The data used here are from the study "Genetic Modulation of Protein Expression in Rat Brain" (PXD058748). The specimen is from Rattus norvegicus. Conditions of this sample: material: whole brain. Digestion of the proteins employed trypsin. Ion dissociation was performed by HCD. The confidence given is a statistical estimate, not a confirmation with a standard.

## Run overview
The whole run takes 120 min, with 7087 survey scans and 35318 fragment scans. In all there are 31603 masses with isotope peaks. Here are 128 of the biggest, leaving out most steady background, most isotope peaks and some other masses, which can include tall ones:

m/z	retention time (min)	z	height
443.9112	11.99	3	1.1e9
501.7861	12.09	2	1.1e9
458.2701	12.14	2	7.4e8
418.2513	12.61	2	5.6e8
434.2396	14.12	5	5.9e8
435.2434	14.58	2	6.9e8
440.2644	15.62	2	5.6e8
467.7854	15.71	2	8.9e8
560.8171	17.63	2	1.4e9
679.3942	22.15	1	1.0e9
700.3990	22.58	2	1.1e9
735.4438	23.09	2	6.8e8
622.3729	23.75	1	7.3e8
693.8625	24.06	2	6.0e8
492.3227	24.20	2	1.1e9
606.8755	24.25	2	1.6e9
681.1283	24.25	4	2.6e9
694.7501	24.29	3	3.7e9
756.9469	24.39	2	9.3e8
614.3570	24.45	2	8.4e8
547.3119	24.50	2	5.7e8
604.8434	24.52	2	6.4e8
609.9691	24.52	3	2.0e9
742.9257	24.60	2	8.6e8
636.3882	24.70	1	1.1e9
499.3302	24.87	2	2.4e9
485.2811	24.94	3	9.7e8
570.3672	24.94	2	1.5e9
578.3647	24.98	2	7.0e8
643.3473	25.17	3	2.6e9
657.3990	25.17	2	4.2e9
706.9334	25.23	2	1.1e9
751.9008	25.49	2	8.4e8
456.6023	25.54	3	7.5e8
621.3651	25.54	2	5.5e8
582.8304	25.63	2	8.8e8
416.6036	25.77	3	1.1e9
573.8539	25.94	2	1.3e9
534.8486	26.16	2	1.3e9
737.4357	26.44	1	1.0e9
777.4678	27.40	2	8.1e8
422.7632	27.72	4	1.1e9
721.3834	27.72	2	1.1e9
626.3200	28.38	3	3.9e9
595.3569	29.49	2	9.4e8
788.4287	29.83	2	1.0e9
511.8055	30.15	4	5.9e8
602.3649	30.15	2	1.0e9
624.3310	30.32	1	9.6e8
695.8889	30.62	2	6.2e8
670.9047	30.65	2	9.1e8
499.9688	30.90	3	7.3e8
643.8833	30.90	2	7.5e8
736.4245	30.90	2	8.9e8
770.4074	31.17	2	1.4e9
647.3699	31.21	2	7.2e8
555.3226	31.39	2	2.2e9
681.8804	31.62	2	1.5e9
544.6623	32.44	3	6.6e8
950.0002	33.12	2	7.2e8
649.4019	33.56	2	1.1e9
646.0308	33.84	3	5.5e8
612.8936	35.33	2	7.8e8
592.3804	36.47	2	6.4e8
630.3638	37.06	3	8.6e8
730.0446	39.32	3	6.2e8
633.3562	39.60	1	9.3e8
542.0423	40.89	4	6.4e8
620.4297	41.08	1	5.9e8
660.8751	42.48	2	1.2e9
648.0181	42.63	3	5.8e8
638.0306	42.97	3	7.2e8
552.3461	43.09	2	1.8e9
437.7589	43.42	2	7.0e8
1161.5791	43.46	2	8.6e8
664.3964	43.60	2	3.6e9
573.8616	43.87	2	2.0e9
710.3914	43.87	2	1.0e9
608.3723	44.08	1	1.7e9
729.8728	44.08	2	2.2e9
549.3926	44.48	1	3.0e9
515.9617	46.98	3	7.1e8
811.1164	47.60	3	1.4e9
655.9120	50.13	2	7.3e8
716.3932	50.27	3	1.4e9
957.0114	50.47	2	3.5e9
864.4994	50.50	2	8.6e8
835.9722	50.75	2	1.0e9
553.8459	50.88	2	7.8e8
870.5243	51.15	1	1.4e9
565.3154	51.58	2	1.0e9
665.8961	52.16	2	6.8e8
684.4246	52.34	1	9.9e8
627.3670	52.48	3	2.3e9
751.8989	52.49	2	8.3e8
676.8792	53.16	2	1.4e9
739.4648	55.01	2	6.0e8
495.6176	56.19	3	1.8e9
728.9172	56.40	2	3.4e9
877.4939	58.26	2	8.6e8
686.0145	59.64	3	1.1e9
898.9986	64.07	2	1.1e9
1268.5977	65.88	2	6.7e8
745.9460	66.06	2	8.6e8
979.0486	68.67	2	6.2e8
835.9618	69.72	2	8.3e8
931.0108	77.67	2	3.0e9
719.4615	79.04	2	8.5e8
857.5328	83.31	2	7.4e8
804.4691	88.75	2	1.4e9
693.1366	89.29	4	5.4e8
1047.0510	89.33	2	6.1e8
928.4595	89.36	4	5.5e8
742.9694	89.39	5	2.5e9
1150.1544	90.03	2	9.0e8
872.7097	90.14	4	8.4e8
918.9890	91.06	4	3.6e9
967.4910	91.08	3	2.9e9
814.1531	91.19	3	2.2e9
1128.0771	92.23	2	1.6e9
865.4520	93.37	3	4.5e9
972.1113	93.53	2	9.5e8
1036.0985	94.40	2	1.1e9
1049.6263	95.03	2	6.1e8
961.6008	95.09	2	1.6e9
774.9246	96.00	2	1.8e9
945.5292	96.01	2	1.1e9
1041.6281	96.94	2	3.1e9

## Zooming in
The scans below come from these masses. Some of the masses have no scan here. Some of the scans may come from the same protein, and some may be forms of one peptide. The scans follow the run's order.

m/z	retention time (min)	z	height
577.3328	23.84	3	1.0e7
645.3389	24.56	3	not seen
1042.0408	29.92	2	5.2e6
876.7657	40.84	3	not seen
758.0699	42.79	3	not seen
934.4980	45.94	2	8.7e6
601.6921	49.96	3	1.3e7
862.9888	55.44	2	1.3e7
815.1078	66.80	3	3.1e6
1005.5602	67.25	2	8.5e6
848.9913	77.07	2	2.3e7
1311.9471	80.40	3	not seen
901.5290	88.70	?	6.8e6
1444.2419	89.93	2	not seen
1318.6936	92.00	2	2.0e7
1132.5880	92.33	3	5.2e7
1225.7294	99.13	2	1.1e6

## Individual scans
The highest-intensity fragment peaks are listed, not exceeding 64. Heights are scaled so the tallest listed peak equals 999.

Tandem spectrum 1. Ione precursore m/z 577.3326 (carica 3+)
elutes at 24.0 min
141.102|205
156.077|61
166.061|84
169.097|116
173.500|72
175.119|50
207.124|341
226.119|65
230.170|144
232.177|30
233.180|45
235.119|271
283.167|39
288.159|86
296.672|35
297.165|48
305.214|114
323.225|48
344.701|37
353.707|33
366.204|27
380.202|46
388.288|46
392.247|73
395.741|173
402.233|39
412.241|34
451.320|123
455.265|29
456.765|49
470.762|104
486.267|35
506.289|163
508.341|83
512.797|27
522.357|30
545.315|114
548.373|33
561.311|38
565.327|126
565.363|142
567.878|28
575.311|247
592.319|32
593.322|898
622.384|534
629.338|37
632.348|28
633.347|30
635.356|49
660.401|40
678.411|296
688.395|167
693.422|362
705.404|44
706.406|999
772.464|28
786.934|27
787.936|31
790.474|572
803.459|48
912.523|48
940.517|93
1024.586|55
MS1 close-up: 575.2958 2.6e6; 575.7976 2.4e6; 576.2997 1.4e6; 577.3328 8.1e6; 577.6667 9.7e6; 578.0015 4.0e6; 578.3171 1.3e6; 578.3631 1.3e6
Annotation: 451.32: y1 +K[TMTpro]; 508.34: y2 +G; 565.36: y3 +G; 622.38: y4 +G; 693.42: y5 +A; 790.47: y6 +P; 395.74: y6++; 1024.59: y8 +PH; 512.80: y8++; 392.25: b1 +[TMTpro]-S; 506.29: b2 +N; 593.32: b3 +S; 706.41: b4 +L; 803.46: b5 +P; 940.52: b6 +H; 470.76: b6++; 575.31: b3-H2O; 688.40: b4-H2O; 565.33: a3; 678.41: a4; 912.52: a6; 141.10: internal-PA-CO; 169.10: internal-PA; 207.12: internal-PH-CO; 226.12: internal-PAG; 235.12: internal-PH; 305.21: intact tag
Peptide: [TMTpro]-SNSLPHPAGGGK[TMTpro] - 99%
From: DM1 locus, WD repeat containing (Dmwd, F1M3D2)

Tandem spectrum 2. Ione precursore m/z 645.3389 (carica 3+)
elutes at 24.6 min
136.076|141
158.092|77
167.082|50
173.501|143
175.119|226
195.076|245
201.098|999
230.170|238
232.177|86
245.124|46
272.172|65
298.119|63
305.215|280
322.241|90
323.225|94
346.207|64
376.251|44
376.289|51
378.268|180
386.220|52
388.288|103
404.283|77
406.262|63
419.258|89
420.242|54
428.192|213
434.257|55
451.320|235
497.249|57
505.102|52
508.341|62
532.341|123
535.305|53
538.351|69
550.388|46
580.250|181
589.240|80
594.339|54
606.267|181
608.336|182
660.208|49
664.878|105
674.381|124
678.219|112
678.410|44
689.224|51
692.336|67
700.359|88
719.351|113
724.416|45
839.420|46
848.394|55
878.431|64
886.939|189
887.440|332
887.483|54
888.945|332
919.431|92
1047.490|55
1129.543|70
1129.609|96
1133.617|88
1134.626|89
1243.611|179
Annotation: 175.12: y1 +R; 606.27: y5; 719.35: y6 +L; 848.39: y7 +E; 919.43: y8 +A; 1047.49: y9 +Q; 1243.61: y11 +PV; 700.36: y12++ +R; 406.26: b1 +[TMTpro]-T; 535.31: b2 +E; 346.21: b3++ +R; 608.34: b8++; 664.88: b9++ +L; 158.09: y1-NH3; 245.12: y2-NH3; 589.24: y5-NH3; 674.38: b3-NH3; 386.22: b4-NH3++; 378.27: a1; 305.22: intact tag
Peptide: [TMTpro]-TERPVQAELPSC[Carbamidomethyl]SR - 99%
From: RNA-binding motif protein, X-linked 2 (Rbmx2, B0BN49)

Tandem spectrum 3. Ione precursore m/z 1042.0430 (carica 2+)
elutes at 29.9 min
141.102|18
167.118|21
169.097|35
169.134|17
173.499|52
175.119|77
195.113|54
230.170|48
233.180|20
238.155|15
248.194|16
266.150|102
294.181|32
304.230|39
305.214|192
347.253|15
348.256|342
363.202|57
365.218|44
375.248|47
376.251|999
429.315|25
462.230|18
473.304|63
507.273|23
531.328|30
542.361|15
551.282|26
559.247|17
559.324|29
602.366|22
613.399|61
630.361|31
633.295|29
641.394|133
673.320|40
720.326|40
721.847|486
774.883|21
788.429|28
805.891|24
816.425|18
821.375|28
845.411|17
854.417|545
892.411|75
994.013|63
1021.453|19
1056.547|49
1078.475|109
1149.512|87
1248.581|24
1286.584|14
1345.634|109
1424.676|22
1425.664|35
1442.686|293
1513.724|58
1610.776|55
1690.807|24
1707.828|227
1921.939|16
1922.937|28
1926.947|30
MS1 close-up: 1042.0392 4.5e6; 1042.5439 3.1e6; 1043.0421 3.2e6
Annotation: 175.12: y1 +R; 462.23: y4 +SAE; 633.30: y6 +GN; 720.33: y7 +S; 821.38: y8 +T; 892.41: y9 +A; 1021.45: y10 +E; 1078.48: y11 +G; 1149.51: y12 +A; 1248.58: y13 +V; 1345.63: y14 +P; 673.32: y14++; 1442.69: y15 +P; 721.85: y15++; 1513.72: y16 +A; 1610.78: y17 +P; 805.89: y17++; 1707.83: y18 +P; 854.42: y18++; 376.25: b1 +[TMTpro]-A; 473.30: b2 +P; 641.39: b4 +PA; 559.25: y5-NH3; 1424.68: y15-H2O; 1425.66: y15-NH3; 1690.81: y18-NH3; 845.41: y18-H2O++; 348.26: a1; 542.36: a3; 613.40: a4; 141.10: internal-PA-CO; 167.12: internal-PP-CO; 169.10: internal-PA; 195.11: internal-PP; 266.15: internal-PPA; 294.18: internal-PPV; 363.20: internal-PPAP; 365.22: internal-APPV; 551.28: internal-PPVAGE; 559.32: internal-PPAPPV; 305.21: intact tag
Peptide: [TMTpro]-APPAPPVAGEATSGNSAER - 99%
From: Inner nuclear membrane protein Man1 (Lemd3, A0A8I6GK62)

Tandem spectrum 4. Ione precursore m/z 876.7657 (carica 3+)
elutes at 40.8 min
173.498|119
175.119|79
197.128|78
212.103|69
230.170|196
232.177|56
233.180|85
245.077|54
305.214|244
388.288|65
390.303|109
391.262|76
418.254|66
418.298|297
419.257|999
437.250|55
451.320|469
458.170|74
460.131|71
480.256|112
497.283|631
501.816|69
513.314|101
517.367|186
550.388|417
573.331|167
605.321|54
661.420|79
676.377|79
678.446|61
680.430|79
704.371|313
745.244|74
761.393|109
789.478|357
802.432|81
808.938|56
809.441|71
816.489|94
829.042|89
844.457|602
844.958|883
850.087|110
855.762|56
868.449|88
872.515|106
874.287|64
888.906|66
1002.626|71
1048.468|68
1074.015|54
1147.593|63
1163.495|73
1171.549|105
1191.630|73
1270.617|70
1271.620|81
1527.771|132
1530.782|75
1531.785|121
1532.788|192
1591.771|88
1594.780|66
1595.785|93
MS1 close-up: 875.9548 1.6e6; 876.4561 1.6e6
Annotation: 451.32: y1 +K[TMTpro]; 550.39: y2 +V; 678.45: y3 +Q; 419.26: b1 +[TMTpro]-N; 573.33: b3 +PG; 704.37: b4 +M; 761.39: b5 +G; 661.42: y3-NH3; 789.48: y4-NH3; 1002.63: y6-CH4SO; 391.26: a1; 676.38: a4; 305.21: intact tag
Peptide: [TMTpro]-NPGMGNGDDEAAELM[Oxidation]QQVK[TMTpro] - 90%
From: Microtubule-associated protein RP/EB family member 1 (Mapre1, Q66HR2)

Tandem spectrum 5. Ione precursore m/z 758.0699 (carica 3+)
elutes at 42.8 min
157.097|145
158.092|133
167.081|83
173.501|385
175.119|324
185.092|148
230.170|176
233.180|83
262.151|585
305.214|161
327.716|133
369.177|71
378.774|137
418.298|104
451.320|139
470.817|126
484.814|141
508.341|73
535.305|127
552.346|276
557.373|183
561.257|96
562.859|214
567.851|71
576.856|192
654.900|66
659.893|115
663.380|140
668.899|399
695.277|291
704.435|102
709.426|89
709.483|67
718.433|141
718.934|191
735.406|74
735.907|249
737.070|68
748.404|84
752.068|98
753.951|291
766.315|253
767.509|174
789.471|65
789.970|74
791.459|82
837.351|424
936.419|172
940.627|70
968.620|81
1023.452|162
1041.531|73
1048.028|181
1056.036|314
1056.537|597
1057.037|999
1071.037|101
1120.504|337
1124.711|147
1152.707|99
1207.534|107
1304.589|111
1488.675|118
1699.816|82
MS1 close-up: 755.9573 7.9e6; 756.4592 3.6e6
Annotation: 175.12: y1 +R; 262.15: y2 +S; 695.28: y6; 766.32: y7 +A; 837.35: y8 +A; 936.42: y9 +V; 1023.45: y10 +S; 1120.50: y11 +P; 1207.53: y12 +S; 1304.59: y13 +P; 1488.68: y15 +PS; 418.30: b1 +[TMTpro]-L; 968.62: b6; 484.81: b6++; 1152.71: b8 +PS; 576.86: b8++; 668.90: b10++ +PS; 718.43: b11++ +V; 753.95: b12++ +A; 789.47: b13++ +A; 158.09: y1-NH3; 557.37: b2-NH3; 327.72: b3-NH3++; 767.51: b4-NH3; 567.85: b8-H2O++; 659.89: b10-H2O++; 709.43: b11-H2O++; 940.63: a6; 1124.71: a8; 752.07: precursor-H2O+++; 157.10: internal-PS-CO; 167.08: internal-PS-H2O; 185.09: internal-PS; 369.18: internal-PSPS; 305.21: intact tag; 718.93: b11++ M+1; 789.97: b13++ M+1
Peptide: [TMTpro]-LRPLPSPSPSVAAGC[Carbamidomethyl]SESR - 99%
From: Potassium/sodium hyperpolarization-activated cyclic nucleotide-gated channel 4 (Hcn4, Q9JKA7)

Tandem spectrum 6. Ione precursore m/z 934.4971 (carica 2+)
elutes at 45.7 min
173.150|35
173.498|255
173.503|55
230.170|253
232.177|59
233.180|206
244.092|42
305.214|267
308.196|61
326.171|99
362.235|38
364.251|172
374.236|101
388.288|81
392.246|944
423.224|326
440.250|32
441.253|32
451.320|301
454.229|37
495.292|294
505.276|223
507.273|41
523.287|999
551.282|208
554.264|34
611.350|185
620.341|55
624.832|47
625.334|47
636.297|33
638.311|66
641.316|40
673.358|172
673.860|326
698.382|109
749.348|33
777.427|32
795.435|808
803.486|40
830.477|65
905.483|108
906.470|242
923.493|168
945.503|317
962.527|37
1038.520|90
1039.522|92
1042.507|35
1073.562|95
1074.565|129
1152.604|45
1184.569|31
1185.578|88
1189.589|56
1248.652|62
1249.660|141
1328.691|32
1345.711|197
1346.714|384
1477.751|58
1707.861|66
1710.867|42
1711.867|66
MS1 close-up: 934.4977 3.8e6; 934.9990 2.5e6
Annotation: 451.32: y1 +K[TMTpro]; 611.35: y2 +C[Carbamidomethyl]; 698.38: y3 +S; 795.44: y4 +P; 923.49: y5 +Q; 1038.52: y6 +D; 1248.65: y8 +PL; 624.83: y8++; 1345.71: y9 +P; 673.36: y9++; 392.25: b1 +[TMTpro]-S; 523.29: b2 +M; 620.34: b3 +P; 830.48: b5 +PL; 945.50: b6 +D; 1073.56: b7 +Q; 777.43: y4-H2O; 905.48: y5-H2O; 906.47: y5-NH3; 1328.69: y9-NH3; 505.28: b2-H2O; 1152.60: b8-H2O; 364.25: a1; 495.29: a2; 244.09: internal-DQ; 308.20: internal-PPL; 326.17: internal-PLD; 423.22: internal-PPLD; 454.23: internal-PLDQ; 551.28: internal-PPLDQ; 638.31: internal-PLDQPS; 305.21: intact tag; 625.33: y8++ M+1; 1039.52: y6 M+1
Peptide: [TMTpro]-SMPPLDQPSC[Carbamidomethyl]K[TMTpro] - 99%
From: Endophilin-A2 (Sh3gl1, O35964)

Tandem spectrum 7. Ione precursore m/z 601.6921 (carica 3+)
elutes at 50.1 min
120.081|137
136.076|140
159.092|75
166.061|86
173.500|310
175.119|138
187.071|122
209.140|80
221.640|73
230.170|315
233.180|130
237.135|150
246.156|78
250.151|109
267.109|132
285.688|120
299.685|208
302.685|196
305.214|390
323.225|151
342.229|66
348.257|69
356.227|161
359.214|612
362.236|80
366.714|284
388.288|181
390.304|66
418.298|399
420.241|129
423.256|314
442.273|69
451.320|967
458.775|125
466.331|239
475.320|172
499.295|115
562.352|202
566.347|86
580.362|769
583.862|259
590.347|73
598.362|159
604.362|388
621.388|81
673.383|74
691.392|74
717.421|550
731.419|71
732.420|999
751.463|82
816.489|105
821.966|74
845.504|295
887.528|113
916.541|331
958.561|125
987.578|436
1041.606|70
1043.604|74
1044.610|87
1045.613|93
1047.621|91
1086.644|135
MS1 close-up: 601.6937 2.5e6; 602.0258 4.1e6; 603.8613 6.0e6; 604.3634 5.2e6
Annotation: 451.32: y1 +K[TMTpro]; 580.36: y2 +E; 717.42: y3 +H; 359.21: y3++; 816.49: y4 +V; 887.53: y5 +A; 958.56: y6 +A; 418.30: b1 +[TMTpro]-L; 475.32: b2 +G; 604.36: b3 +E; 732.42: b4 +Q; 845.50: b5 +L; 916.54: b6 +A; 987.58: b7 +A; 1086.64: b8 +V; 562.35: y2-H2O; 390.30: a1; 187.07: internal-GE; 209.14: internal-VH-CO; 237.14: internal-VH; 267.11: internal-HE; 305.21: intact tag
Peptide: [TMTpro]-LGEQLAAVHEK[TMTpro] - 99%
From: Utrophin (Utrn, G3V7L1)

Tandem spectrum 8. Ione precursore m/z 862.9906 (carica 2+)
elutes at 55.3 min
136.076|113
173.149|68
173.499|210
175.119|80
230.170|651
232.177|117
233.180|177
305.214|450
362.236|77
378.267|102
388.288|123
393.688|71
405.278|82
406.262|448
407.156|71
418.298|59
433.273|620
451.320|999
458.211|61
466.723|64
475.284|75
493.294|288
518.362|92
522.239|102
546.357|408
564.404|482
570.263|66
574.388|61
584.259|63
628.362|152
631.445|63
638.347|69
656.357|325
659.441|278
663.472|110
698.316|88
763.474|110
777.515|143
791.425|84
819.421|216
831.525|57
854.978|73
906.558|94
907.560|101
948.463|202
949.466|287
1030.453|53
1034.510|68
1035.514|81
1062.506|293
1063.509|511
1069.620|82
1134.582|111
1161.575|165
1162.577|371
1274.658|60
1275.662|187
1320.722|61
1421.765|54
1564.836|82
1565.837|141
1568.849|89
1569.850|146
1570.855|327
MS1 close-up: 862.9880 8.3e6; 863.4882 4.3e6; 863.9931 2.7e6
Annotation: 451.32: y1 +K[TMTpro]; 564.40: y2 +I; 663.47: y3 +V; 777.52: y4 +N; 906.56: y5 +E; 1069.62: y6 +Y; 406.26: b1 +[TMTpro]-T; 493.29: b2 +S; 656.36: b3 +Y; 819.42: b4 +Y; 948.46: b5 +E; 1062.51: b6 +N; 1161.58: b7 +V; 1274.66: b8 +I; 475.28: b2-H2O; 638.35: b3-H2O; 378.27: a1; 628.36: a3; 791.43: a4; 1034.51: a6; 407.16: internal-YEN; 136.08: Imm-Y; 305.21: intact tag; 907.56: y5 M+1; 1035.51: a6 M+1
Peptide: [TMTpro]-TSYYENVIK[TMTpro] - 99%
From: Tyrosine--tRNA ligase, cytoplasmic (Yars1, Q4KM49)

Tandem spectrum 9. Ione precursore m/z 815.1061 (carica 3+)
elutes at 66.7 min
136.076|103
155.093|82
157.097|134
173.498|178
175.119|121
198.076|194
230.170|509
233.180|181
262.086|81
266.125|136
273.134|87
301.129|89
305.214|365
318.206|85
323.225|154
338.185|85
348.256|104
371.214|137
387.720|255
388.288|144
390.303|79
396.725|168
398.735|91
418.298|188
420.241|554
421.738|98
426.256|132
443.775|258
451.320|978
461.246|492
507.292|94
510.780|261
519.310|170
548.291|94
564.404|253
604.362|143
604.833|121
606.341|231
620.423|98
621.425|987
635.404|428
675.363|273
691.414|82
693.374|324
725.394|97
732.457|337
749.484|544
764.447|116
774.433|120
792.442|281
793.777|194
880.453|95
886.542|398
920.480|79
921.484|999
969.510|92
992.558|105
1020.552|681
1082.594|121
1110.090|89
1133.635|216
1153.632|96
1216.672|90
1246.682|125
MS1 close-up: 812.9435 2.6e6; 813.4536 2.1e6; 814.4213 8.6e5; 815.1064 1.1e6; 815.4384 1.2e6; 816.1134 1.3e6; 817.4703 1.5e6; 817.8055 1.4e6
Annotation: 451.32: y1 +K[TMTpro]; 564.40: y2 +L; 621.43: y3 +G; 749.48: y4 +Q; 886.54: y5 +H; 443.78: y5++; 420.24: b1 +[TMTpro]-D; 519.31: b2 +V; 606.34: b3 +S; 693.37: b4 +S; 792.44: b5 +V; 921.48: b6 +E; 1020.55: b7 +V; 1133.64: b8 +L; 732.46: y4-NH3; 1246.68: y8-CH4SO; 675.36: b4-H2O; 774.43: b5-H2O; 1216.67: b9-CH4SO; 764.45: a5; 992.56: a7; 793.78: precursor-CH4SO+++; 262.09: internal-M[Oxidation]N; 266.13: internal-HQ; 273.13: internal-YH-CO; 301.13: internal-YH; 136.08: Imm-Y; 305.21: intact tag
Peptide: [TMTpro]-DVSSVEVLM[Oxidation]NYHQGLK[TMTpro] - 99%
From: Spectrin, beta, non-erythrocytic 4 (Sptbn4, A0A0G2K677)

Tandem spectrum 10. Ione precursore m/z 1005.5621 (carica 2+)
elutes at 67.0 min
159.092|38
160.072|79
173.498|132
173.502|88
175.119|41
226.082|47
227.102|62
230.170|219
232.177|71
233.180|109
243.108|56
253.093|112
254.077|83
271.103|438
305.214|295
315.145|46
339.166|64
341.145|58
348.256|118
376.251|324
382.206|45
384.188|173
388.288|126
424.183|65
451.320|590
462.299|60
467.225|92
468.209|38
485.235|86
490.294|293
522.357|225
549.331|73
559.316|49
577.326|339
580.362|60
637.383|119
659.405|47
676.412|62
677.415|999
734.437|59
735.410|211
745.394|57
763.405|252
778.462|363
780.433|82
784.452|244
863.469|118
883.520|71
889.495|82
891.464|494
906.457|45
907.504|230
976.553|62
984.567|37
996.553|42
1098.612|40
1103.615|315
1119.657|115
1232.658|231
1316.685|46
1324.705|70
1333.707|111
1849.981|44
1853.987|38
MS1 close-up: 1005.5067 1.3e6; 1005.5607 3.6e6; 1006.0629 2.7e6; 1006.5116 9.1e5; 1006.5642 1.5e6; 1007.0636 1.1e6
Annotation: 451.32: y1 +K[TMTpro]; 580.36: y2 +E; 677.42: y3 +P; 778.46: y4 +T; 907.50: y5 +E; 1119.66: y7 +LV; 376.25: b1 +[TMTpro]-A; 490.29: b2 +N; 577.33: b3 +S; 763.41: b4 +W; 891.46: b5 +Q; 1103.62: b7 +LV; 1232.66: b8 +E; 1333.71: b9 +T; 659.41: y3-H2O; 889.50: y5-H2O; 559.32: b3-H2O; 745.39: b4-H2O; 1316.69: b9-NH3; 348.26: a1; 462.30: a2; 549.33: a3; 735.41: a4; 863.47: a5; 996.55: precursor-H2O++; 227.10: internal-PE; 315.15: internal-WQ; 159.09: Imm-W; 305.21: intact tag
Peptide: [TMTpro]-ANSWQLVETPEK[TMTpro] - 99%
From: Disks large-associated protein 4 (Dlgap4, P97839)

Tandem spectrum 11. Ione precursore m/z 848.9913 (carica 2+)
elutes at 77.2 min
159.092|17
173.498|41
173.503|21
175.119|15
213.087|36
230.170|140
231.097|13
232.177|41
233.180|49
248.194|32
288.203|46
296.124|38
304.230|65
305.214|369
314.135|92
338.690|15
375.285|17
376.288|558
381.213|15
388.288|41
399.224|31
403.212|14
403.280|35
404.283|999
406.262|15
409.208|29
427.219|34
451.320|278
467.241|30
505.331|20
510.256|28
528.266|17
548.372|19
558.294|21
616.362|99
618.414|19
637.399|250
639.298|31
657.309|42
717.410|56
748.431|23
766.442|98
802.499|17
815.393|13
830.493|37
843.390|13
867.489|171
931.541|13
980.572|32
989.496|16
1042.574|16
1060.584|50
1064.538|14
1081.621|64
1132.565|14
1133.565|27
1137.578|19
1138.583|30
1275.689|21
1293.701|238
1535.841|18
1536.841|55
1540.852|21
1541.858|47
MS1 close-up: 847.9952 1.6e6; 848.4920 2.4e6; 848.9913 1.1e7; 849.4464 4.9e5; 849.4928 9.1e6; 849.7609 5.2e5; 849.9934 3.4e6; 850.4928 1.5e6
Annotation: 451.32: y1 +K[TMTpro]; 637.40: y2 +W; 766.44: y3 +E; 867.49: y4 +T; 980.57: y5 +I; 1081.62: y6 +T; 1293.70: y8 +PD; 404.28: b1 +[TMTpro]-V; 616.36: b3 +PD; 717.41: b4 +T; 830.49: b5 +I; 931.54: b6 +T; 1060.58: b7 +E; 748.43: y3-H2O; 1275.69: y8-H2O; 1042.57: b7-H2O; 376.29: a1; 802.50: a5; 213.09: internal-PD; 231.10: internal-TE; 296.12: internal-PDT-H2O; 314.14: internal-PDT; 427.22: internal-PDTI; 528.27: internal-PDTIT; 657.31: internal-PDTITE; 159.09: Imm-W; 305.21: intact tag
Peptide: [TMTpro]-VPDTITEWK[TMTpro] - 99%
From: Alpha-1-macroglobulin (A1m, Q63041) (or a close relative)

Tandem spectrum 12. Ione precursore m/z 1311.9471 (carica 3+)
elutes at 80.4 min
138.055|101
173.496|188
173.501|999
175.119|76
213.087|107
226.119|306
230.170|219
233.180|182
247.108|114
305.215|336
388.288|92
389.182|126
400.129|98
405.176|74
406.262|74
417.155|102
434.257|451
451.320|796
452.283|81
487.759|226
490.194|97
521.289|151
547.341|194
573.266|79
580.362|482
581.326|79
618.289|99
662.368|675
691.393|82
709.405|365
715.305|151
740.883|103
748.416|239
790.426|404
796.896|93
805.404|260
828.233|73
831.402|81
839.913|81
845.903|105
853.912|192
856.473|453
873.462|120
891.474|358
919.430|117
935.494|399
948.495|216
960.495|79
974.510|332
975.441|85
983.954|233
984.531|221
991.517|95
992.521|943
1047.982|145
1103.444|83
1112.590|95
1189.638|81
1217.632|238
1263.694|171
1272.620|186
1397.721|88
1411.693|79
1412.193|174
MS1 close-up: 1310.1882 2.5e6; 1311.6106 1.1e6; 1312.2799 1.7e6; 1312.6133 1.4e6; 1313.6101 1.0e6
Annotation: 451.32: y1 +K[TMTpro]; 580.36: y2 +E; 709.41: y3 +E; 856.47: y4 +F; 984.53: y5 +Q; 1112.59: y6 +Q; 1272.62: y7 +C[Carbamidomethyl]; 434.26: b1 +[TMTpro]-E; 547.34: b2 +L; 662.37: b3 +D; 790.43: b4 +Q; 891.47: b5 +T; 992.52: b6 +T; 1217.63: b8 +PQ; 691.39: y3-H2O; 873.46: b5-H2O; 974.51: b6-H2O; 406.26: a1; 1189.64: a8; 226.12: internal-PQ; 389.18: internal-PQY; 405.18: internal-FEQ; 417.16: internal-QC[Carbamidomethyl]Q; 305.22: intact tag
Peptide: [TMTpro]-ELDQTTPQYM[Oxidation]ENMEQVFEQC[Carbamidomethyl]QQFEEK[TMTpro] - 60% or [TMTpro]-ELDQTTPQYMENM[Oxidation]EQVFEQC[Carbamidomethyl]QQFEEK[TMTpro] - 40%
From: Protein kinase C and casein kinase substrate in neurons 2 protein (Pacsin2, Q9QY17)

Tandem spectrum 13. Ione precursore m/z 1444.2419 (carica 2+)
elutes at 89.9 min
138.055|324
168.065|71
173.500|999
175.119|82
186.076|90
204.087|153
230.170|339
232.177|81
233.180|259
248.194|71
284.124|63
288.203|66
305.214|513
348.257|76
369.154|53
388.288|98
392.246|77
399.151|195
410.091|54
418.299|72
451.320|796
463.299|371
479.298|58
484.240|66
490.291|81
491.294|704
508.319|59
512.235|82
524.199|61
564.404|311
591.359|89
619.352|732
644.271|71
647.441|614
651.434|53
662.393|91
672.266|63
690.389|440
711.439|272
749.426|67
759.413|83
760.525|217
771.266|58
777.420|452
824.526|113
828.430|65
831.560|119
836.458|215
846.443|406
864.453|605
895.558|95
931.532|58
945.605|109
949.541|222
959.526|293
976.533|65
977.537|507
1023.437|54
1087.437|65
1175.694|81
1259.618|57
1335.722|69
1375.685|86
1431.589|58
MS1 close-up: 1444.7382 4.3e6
Annotation: 451.32: y1 +K[TMTpro]; 564.40: y2 +L; 711.44: y3 +M[Oxidation]; 824.53: y4 +I; 895.56: y5 +A; 491.29: b1 +[TMTpro]-W; 619.35: b2 +Q; 690.39: b3 +A; 777.42: b4 +S; 864.45: b5 +S; 977.54: b6 +L; 1375.69: b10; 647.44: y3-CH4SO; 760.53: y4-CH4SO; 831.56: y5-CH4SO; 945.61: y6-CH4SO; 1175.69: y8-CH4SO; 1335.72: y9-CH4SO; 759.41: b4-H2O; 846.44: b5-H2O; 959.53: b6-H2O; 463.30: a1; 591.36: a2; 662.39: a3; 749.43: a4; 836.46: a5; 949.54: a6; 284.12: internal-PAD; 399.15: internal-PADD; 512.24: internal-PADDL; 672.27: internal-PADDLC[Carbamidomethyl]; 305.21: intact tag
Peptide: [TMTpro]-WQASSLPADDLC[Carbamidomethyl]TENAIM[Oxidation]LK[TMTpro] - 99%
From: Cytoplasmic dynein 1 heavy chain 1 (Dync1h1, P38650)

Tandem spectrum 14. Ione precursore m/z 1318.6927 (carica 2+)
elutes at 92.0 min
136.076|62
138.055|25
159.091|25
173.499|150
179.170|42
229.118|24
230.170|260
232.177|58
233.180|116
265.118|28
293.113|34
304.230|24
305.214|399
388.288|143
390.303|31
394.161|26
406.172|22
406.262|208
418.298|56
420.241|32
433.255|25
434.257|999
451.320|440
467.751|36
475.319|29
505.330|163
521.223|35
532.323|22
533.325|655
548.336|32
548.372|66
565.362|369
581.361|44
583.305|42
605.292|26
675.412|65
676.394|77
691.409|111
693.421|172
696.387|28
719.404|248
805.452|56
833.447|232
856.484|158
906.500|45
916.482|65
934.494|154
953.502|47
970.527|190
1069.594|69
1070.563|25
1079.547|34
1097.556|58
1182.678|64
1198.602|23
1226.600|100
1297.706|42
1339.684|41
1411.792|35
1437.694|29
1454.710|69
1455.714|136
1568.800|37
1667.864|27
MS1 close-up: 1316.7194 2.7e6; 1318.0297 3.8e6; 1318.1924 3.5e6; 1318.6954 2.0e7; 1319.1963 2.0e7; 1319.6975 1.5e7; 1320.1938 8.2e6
Annotation: 451.32: y1 +K[TMTpro]; 565.36: y2 +N; 693.42: y3 +Q; 856.48: y4 +Y; 970.53: y5 +N; 1069.59: y6 +V; 1182.68: y7 +L; 1297.71: y8 +D; 434.26: b1 +[TMTpro]-E; 533.33: b2 +V; 719.40: b3 +W; 833.45: b4 +N; 934.49: b5 +T; 1097.56: b6 +Y; 1226.60: b7 +E; 1339.68: b8 +L; 1454.71: b9 +D; 548.34: y2-NH3; 675.41: y3-H2O; 676.39: y3-NH3; 953.50: y5-NH3; 916.48: b5-H2O; 1079.55: b6-H2O; 1437.69: b9-NH3; 406.26: a1; 505.33: a2; 691.41: a3; 805.45: a4; 906.50: a5; 1198.60: a7; 229.12: internal-LD; 265.12: internal-TY; 293.11: internal-YE; 394.16: internal-TYE; 406.17: internal-NYQ; 521.22: internal-YELD; 136.08: Imm-Y; 159.09: Imm-W; 305.21: intact tag
Peptide: [TMTpro]-EVWNTYELDLVNYQNK[TMTpro] - 99%
From: Cytoplasmic dynein 1 heavy chain 1 (Dync1h1, P38650)

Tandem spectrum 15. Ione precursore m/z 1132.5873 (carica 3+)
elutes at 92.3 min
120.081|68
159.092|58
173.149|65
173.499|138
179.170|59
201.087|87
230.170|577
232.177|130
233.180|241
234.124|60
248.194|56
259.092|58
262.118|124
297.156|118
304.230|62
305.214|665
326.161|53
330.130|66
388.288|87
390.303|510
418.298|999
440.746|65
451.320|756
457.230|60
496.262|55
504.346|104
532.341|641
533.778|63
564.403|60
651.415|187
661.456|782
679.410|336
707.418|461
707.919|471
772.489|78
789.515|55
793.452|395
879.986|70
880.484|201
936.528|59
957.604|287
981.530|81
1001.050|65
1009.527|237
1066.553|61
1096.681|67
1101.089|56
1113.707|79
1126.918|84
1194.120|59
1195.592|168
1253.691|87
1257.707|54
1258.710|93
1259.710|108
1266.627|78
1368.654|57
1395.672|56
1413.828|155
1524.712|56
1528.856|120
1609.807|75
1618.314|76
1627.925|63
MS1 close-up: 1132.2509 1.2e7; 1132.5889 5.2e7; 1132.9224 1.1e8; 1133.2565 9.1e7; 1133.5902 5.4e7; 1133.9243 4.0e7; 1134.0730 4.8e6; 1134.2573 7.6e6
Annotation: 451.32: y1 +K[TMTpro]; 564.40: y2 +L; 661.46: y3 +P; 789.52: y4 +Q; 957.60: y6 +PA; 1113.71: y7 +R; 1413.83: y9 +NW; 707.42: y9++; 1528.86: y10 +D; 1627.93: y11 +V; 879.99: y12++ +M; 936.53: y13++ +L; 1001.05: y14++ +E; 1101.09: y16++ +AE; 1194.12: y18++ +GE; 418.30: b1 +[TMTpro]-L; 532.34: b2 +N; 679.41: b3 +F; 793.45: b4 +N; 880.48: b5 +S; 1009.53: b6 +E; 1066.55: b7 +G; 1195.59: b8 +E; 1266.63: b9 +A; 1395.67: b10 +E; 1524.71: b11 +E; 772.49: y4-NH3; 1096.68: y7-NH3; 390.30: a1; 504.35: a2; 651.42: a3; 981.53: a6; 1126.92: precursor-NH3+++; 201.09: internal-EA; 234.12: internal-NF-CO; 259.09: internal-EE; 262.12: internal-NF; 297.16: internal-PAQ; 330.13: internal-EAE; 457.23: internal-NWR; 120.08: Imm-F; 159.09: Imm-W; 305.21: intact tag; 707.92: y9++ M+1
Peptide: [TMTpro]-LNFNSEGEAEELMVDNWRPAQPLK[TMTpro] - 99%
From: Carbonic anhydrase 2 (Ca2, P27139)

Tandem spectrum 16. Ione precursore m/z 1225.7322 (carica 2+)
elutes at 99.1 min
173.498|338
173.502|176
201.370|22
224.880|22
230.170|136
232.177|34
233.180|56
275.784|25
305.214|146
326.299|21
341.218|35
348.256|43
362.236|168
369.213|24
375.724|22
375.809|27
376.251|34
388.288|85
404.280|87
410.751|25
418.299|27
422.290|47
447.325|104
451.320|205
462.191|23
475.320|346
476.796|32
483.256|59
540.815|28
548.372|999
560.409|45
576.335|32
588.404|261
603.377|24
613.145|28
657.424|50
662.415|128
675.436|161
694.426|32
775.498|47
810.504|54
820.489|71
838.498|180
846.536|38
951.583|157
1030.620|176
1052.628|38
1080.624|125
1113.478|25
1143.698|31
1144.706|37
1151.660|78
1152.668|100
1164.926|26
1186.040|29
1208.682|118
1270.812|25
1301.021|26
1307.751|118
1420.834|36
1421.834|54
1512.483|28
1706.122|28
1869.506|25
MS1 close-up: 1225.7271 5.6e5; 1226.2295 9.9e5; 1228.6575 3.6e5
Annotation: 451.32: y1 +K[TMTpro]; 548.37: y2 +P; 662.42: y3 +N; 775.50: y4 +L; 846.54: y5 +A; 1030.62: y7 +PS; 1143.70: y8 +L; 362.24: b1 +[TMTpro]-G; 475.32: b2 +L; 588.40: b3 +I; 675.44: b4 +S; 838.50: b5 +Y; 951.58: b6 +L; 1080.62: b7 +E; 1151.66: b8 +A; 1208.68: b9 +G; 1307.75: b10 +V; 1420.83: b11 +L; 657.42: b4-H2O; 820.49: b5-H2O; 447.33: a2; 560.41: a3; 810.50: a5; 1052.63: a7; 341.22: internal-AGVL; 369.21: internal-LPSA; 483.26: internal-PSALN; 305.21: intact tag; 1144.71: y8 M+1; 1152.67: b8 M+1; 1421.83: b11 M+1
Peptide: [TMTpro]-GLISYLEAGVLPSALNPK[TMTpro] - 99%
From: Mitochondrial dynamics protein MID51 (Mief1, Q5XIS8)

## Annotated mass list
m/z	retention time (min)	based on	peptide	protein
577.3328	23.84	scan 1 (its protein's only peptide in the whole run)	[TMTpro]-SNSLPHPAGGGK[TMTpro]	Dmwd (rests on one peptide)
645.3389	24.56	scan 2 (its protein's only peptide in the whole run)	[TMTpro]-TERPVQAELPSC[Carbamidomethyl]SR	Rbmx2 (rests on one peptide)
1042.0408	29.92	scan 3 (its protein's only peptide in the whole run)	[TMTpro]-APPAPPVAGEATSGNSAER	Lemd3 (rests on one peptide)
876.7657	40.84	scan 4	[TMTpro]-NPGMGNGDDEAAELM[Oxidation]QQVK[TMTpro]	Mapre1
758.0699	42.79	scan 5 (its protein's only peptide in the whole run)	[TMTpro]-LRPLPSPSPSVAAGC[Carbamidomethyl]SESR	Hcn4 (rests on one peptide)
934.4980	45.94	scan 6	[TMTpro]-SMPPLDQPSC[Carbamidomethyl]K[TMTpro]	Sh3gl1
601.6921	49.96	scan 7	[TMTpro]-LGEQLAAVHEK[TMTpro]	Utrn
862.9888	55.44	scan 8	[TMTpro]-TSYYENVIK[TMTpro]	Yars1
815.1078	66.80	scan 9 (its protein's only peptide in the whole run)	[TMTpro]-DVSSVEVLM[Oxidation]NYHQGLK[TMTpro]	Sptbn4 (rests on one peptide)
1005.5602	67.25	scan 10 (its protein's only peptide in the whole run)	[TMTpro]-ANSWQLVETPEK[TMTpro]	Dlgap4 (rests on one peptide)
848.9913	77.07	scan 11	[TMTpro]-VPDTITEWK[TMTpro]	A1m (or a close relative)
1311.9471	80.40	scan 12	[TMTpro]-ELDQTTPQYM[Oxidation]ENMEQVFEQC[Carbamidomethyl]QQFEEK[TMTpro] (site uncertain)	Pacsin2
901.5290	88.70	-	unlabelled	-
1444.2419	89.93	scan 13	[TMTpro]-WQASSLPADDLC[Carbamidomethyl]TENAIM[Oxidation]LK[TMTpro]	Dync1h1
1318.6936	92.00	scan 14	[TMTpro]-EVWNTYELDLVNYQNK[TMTpro]	Dync1h1
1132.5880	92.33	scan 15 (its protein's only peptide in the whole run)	[TMTpro]-LNFNSEGEAEELMVDNWRPAQPLK[TMTpro]	Ca2 (rests on one peptide)
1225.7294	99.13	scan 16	[TMTpro]-GLISYLEAGVLPSALNPK[TMTpro]	Mief1

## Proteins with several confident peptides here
- Scans 13 and 14: 2 peptides of Cytoplasmic dynein 1 heavy chain 1 (Dync1h1, P38650). These scans cover residues 1466-1481 and 3560-3579 of its 4644 residues.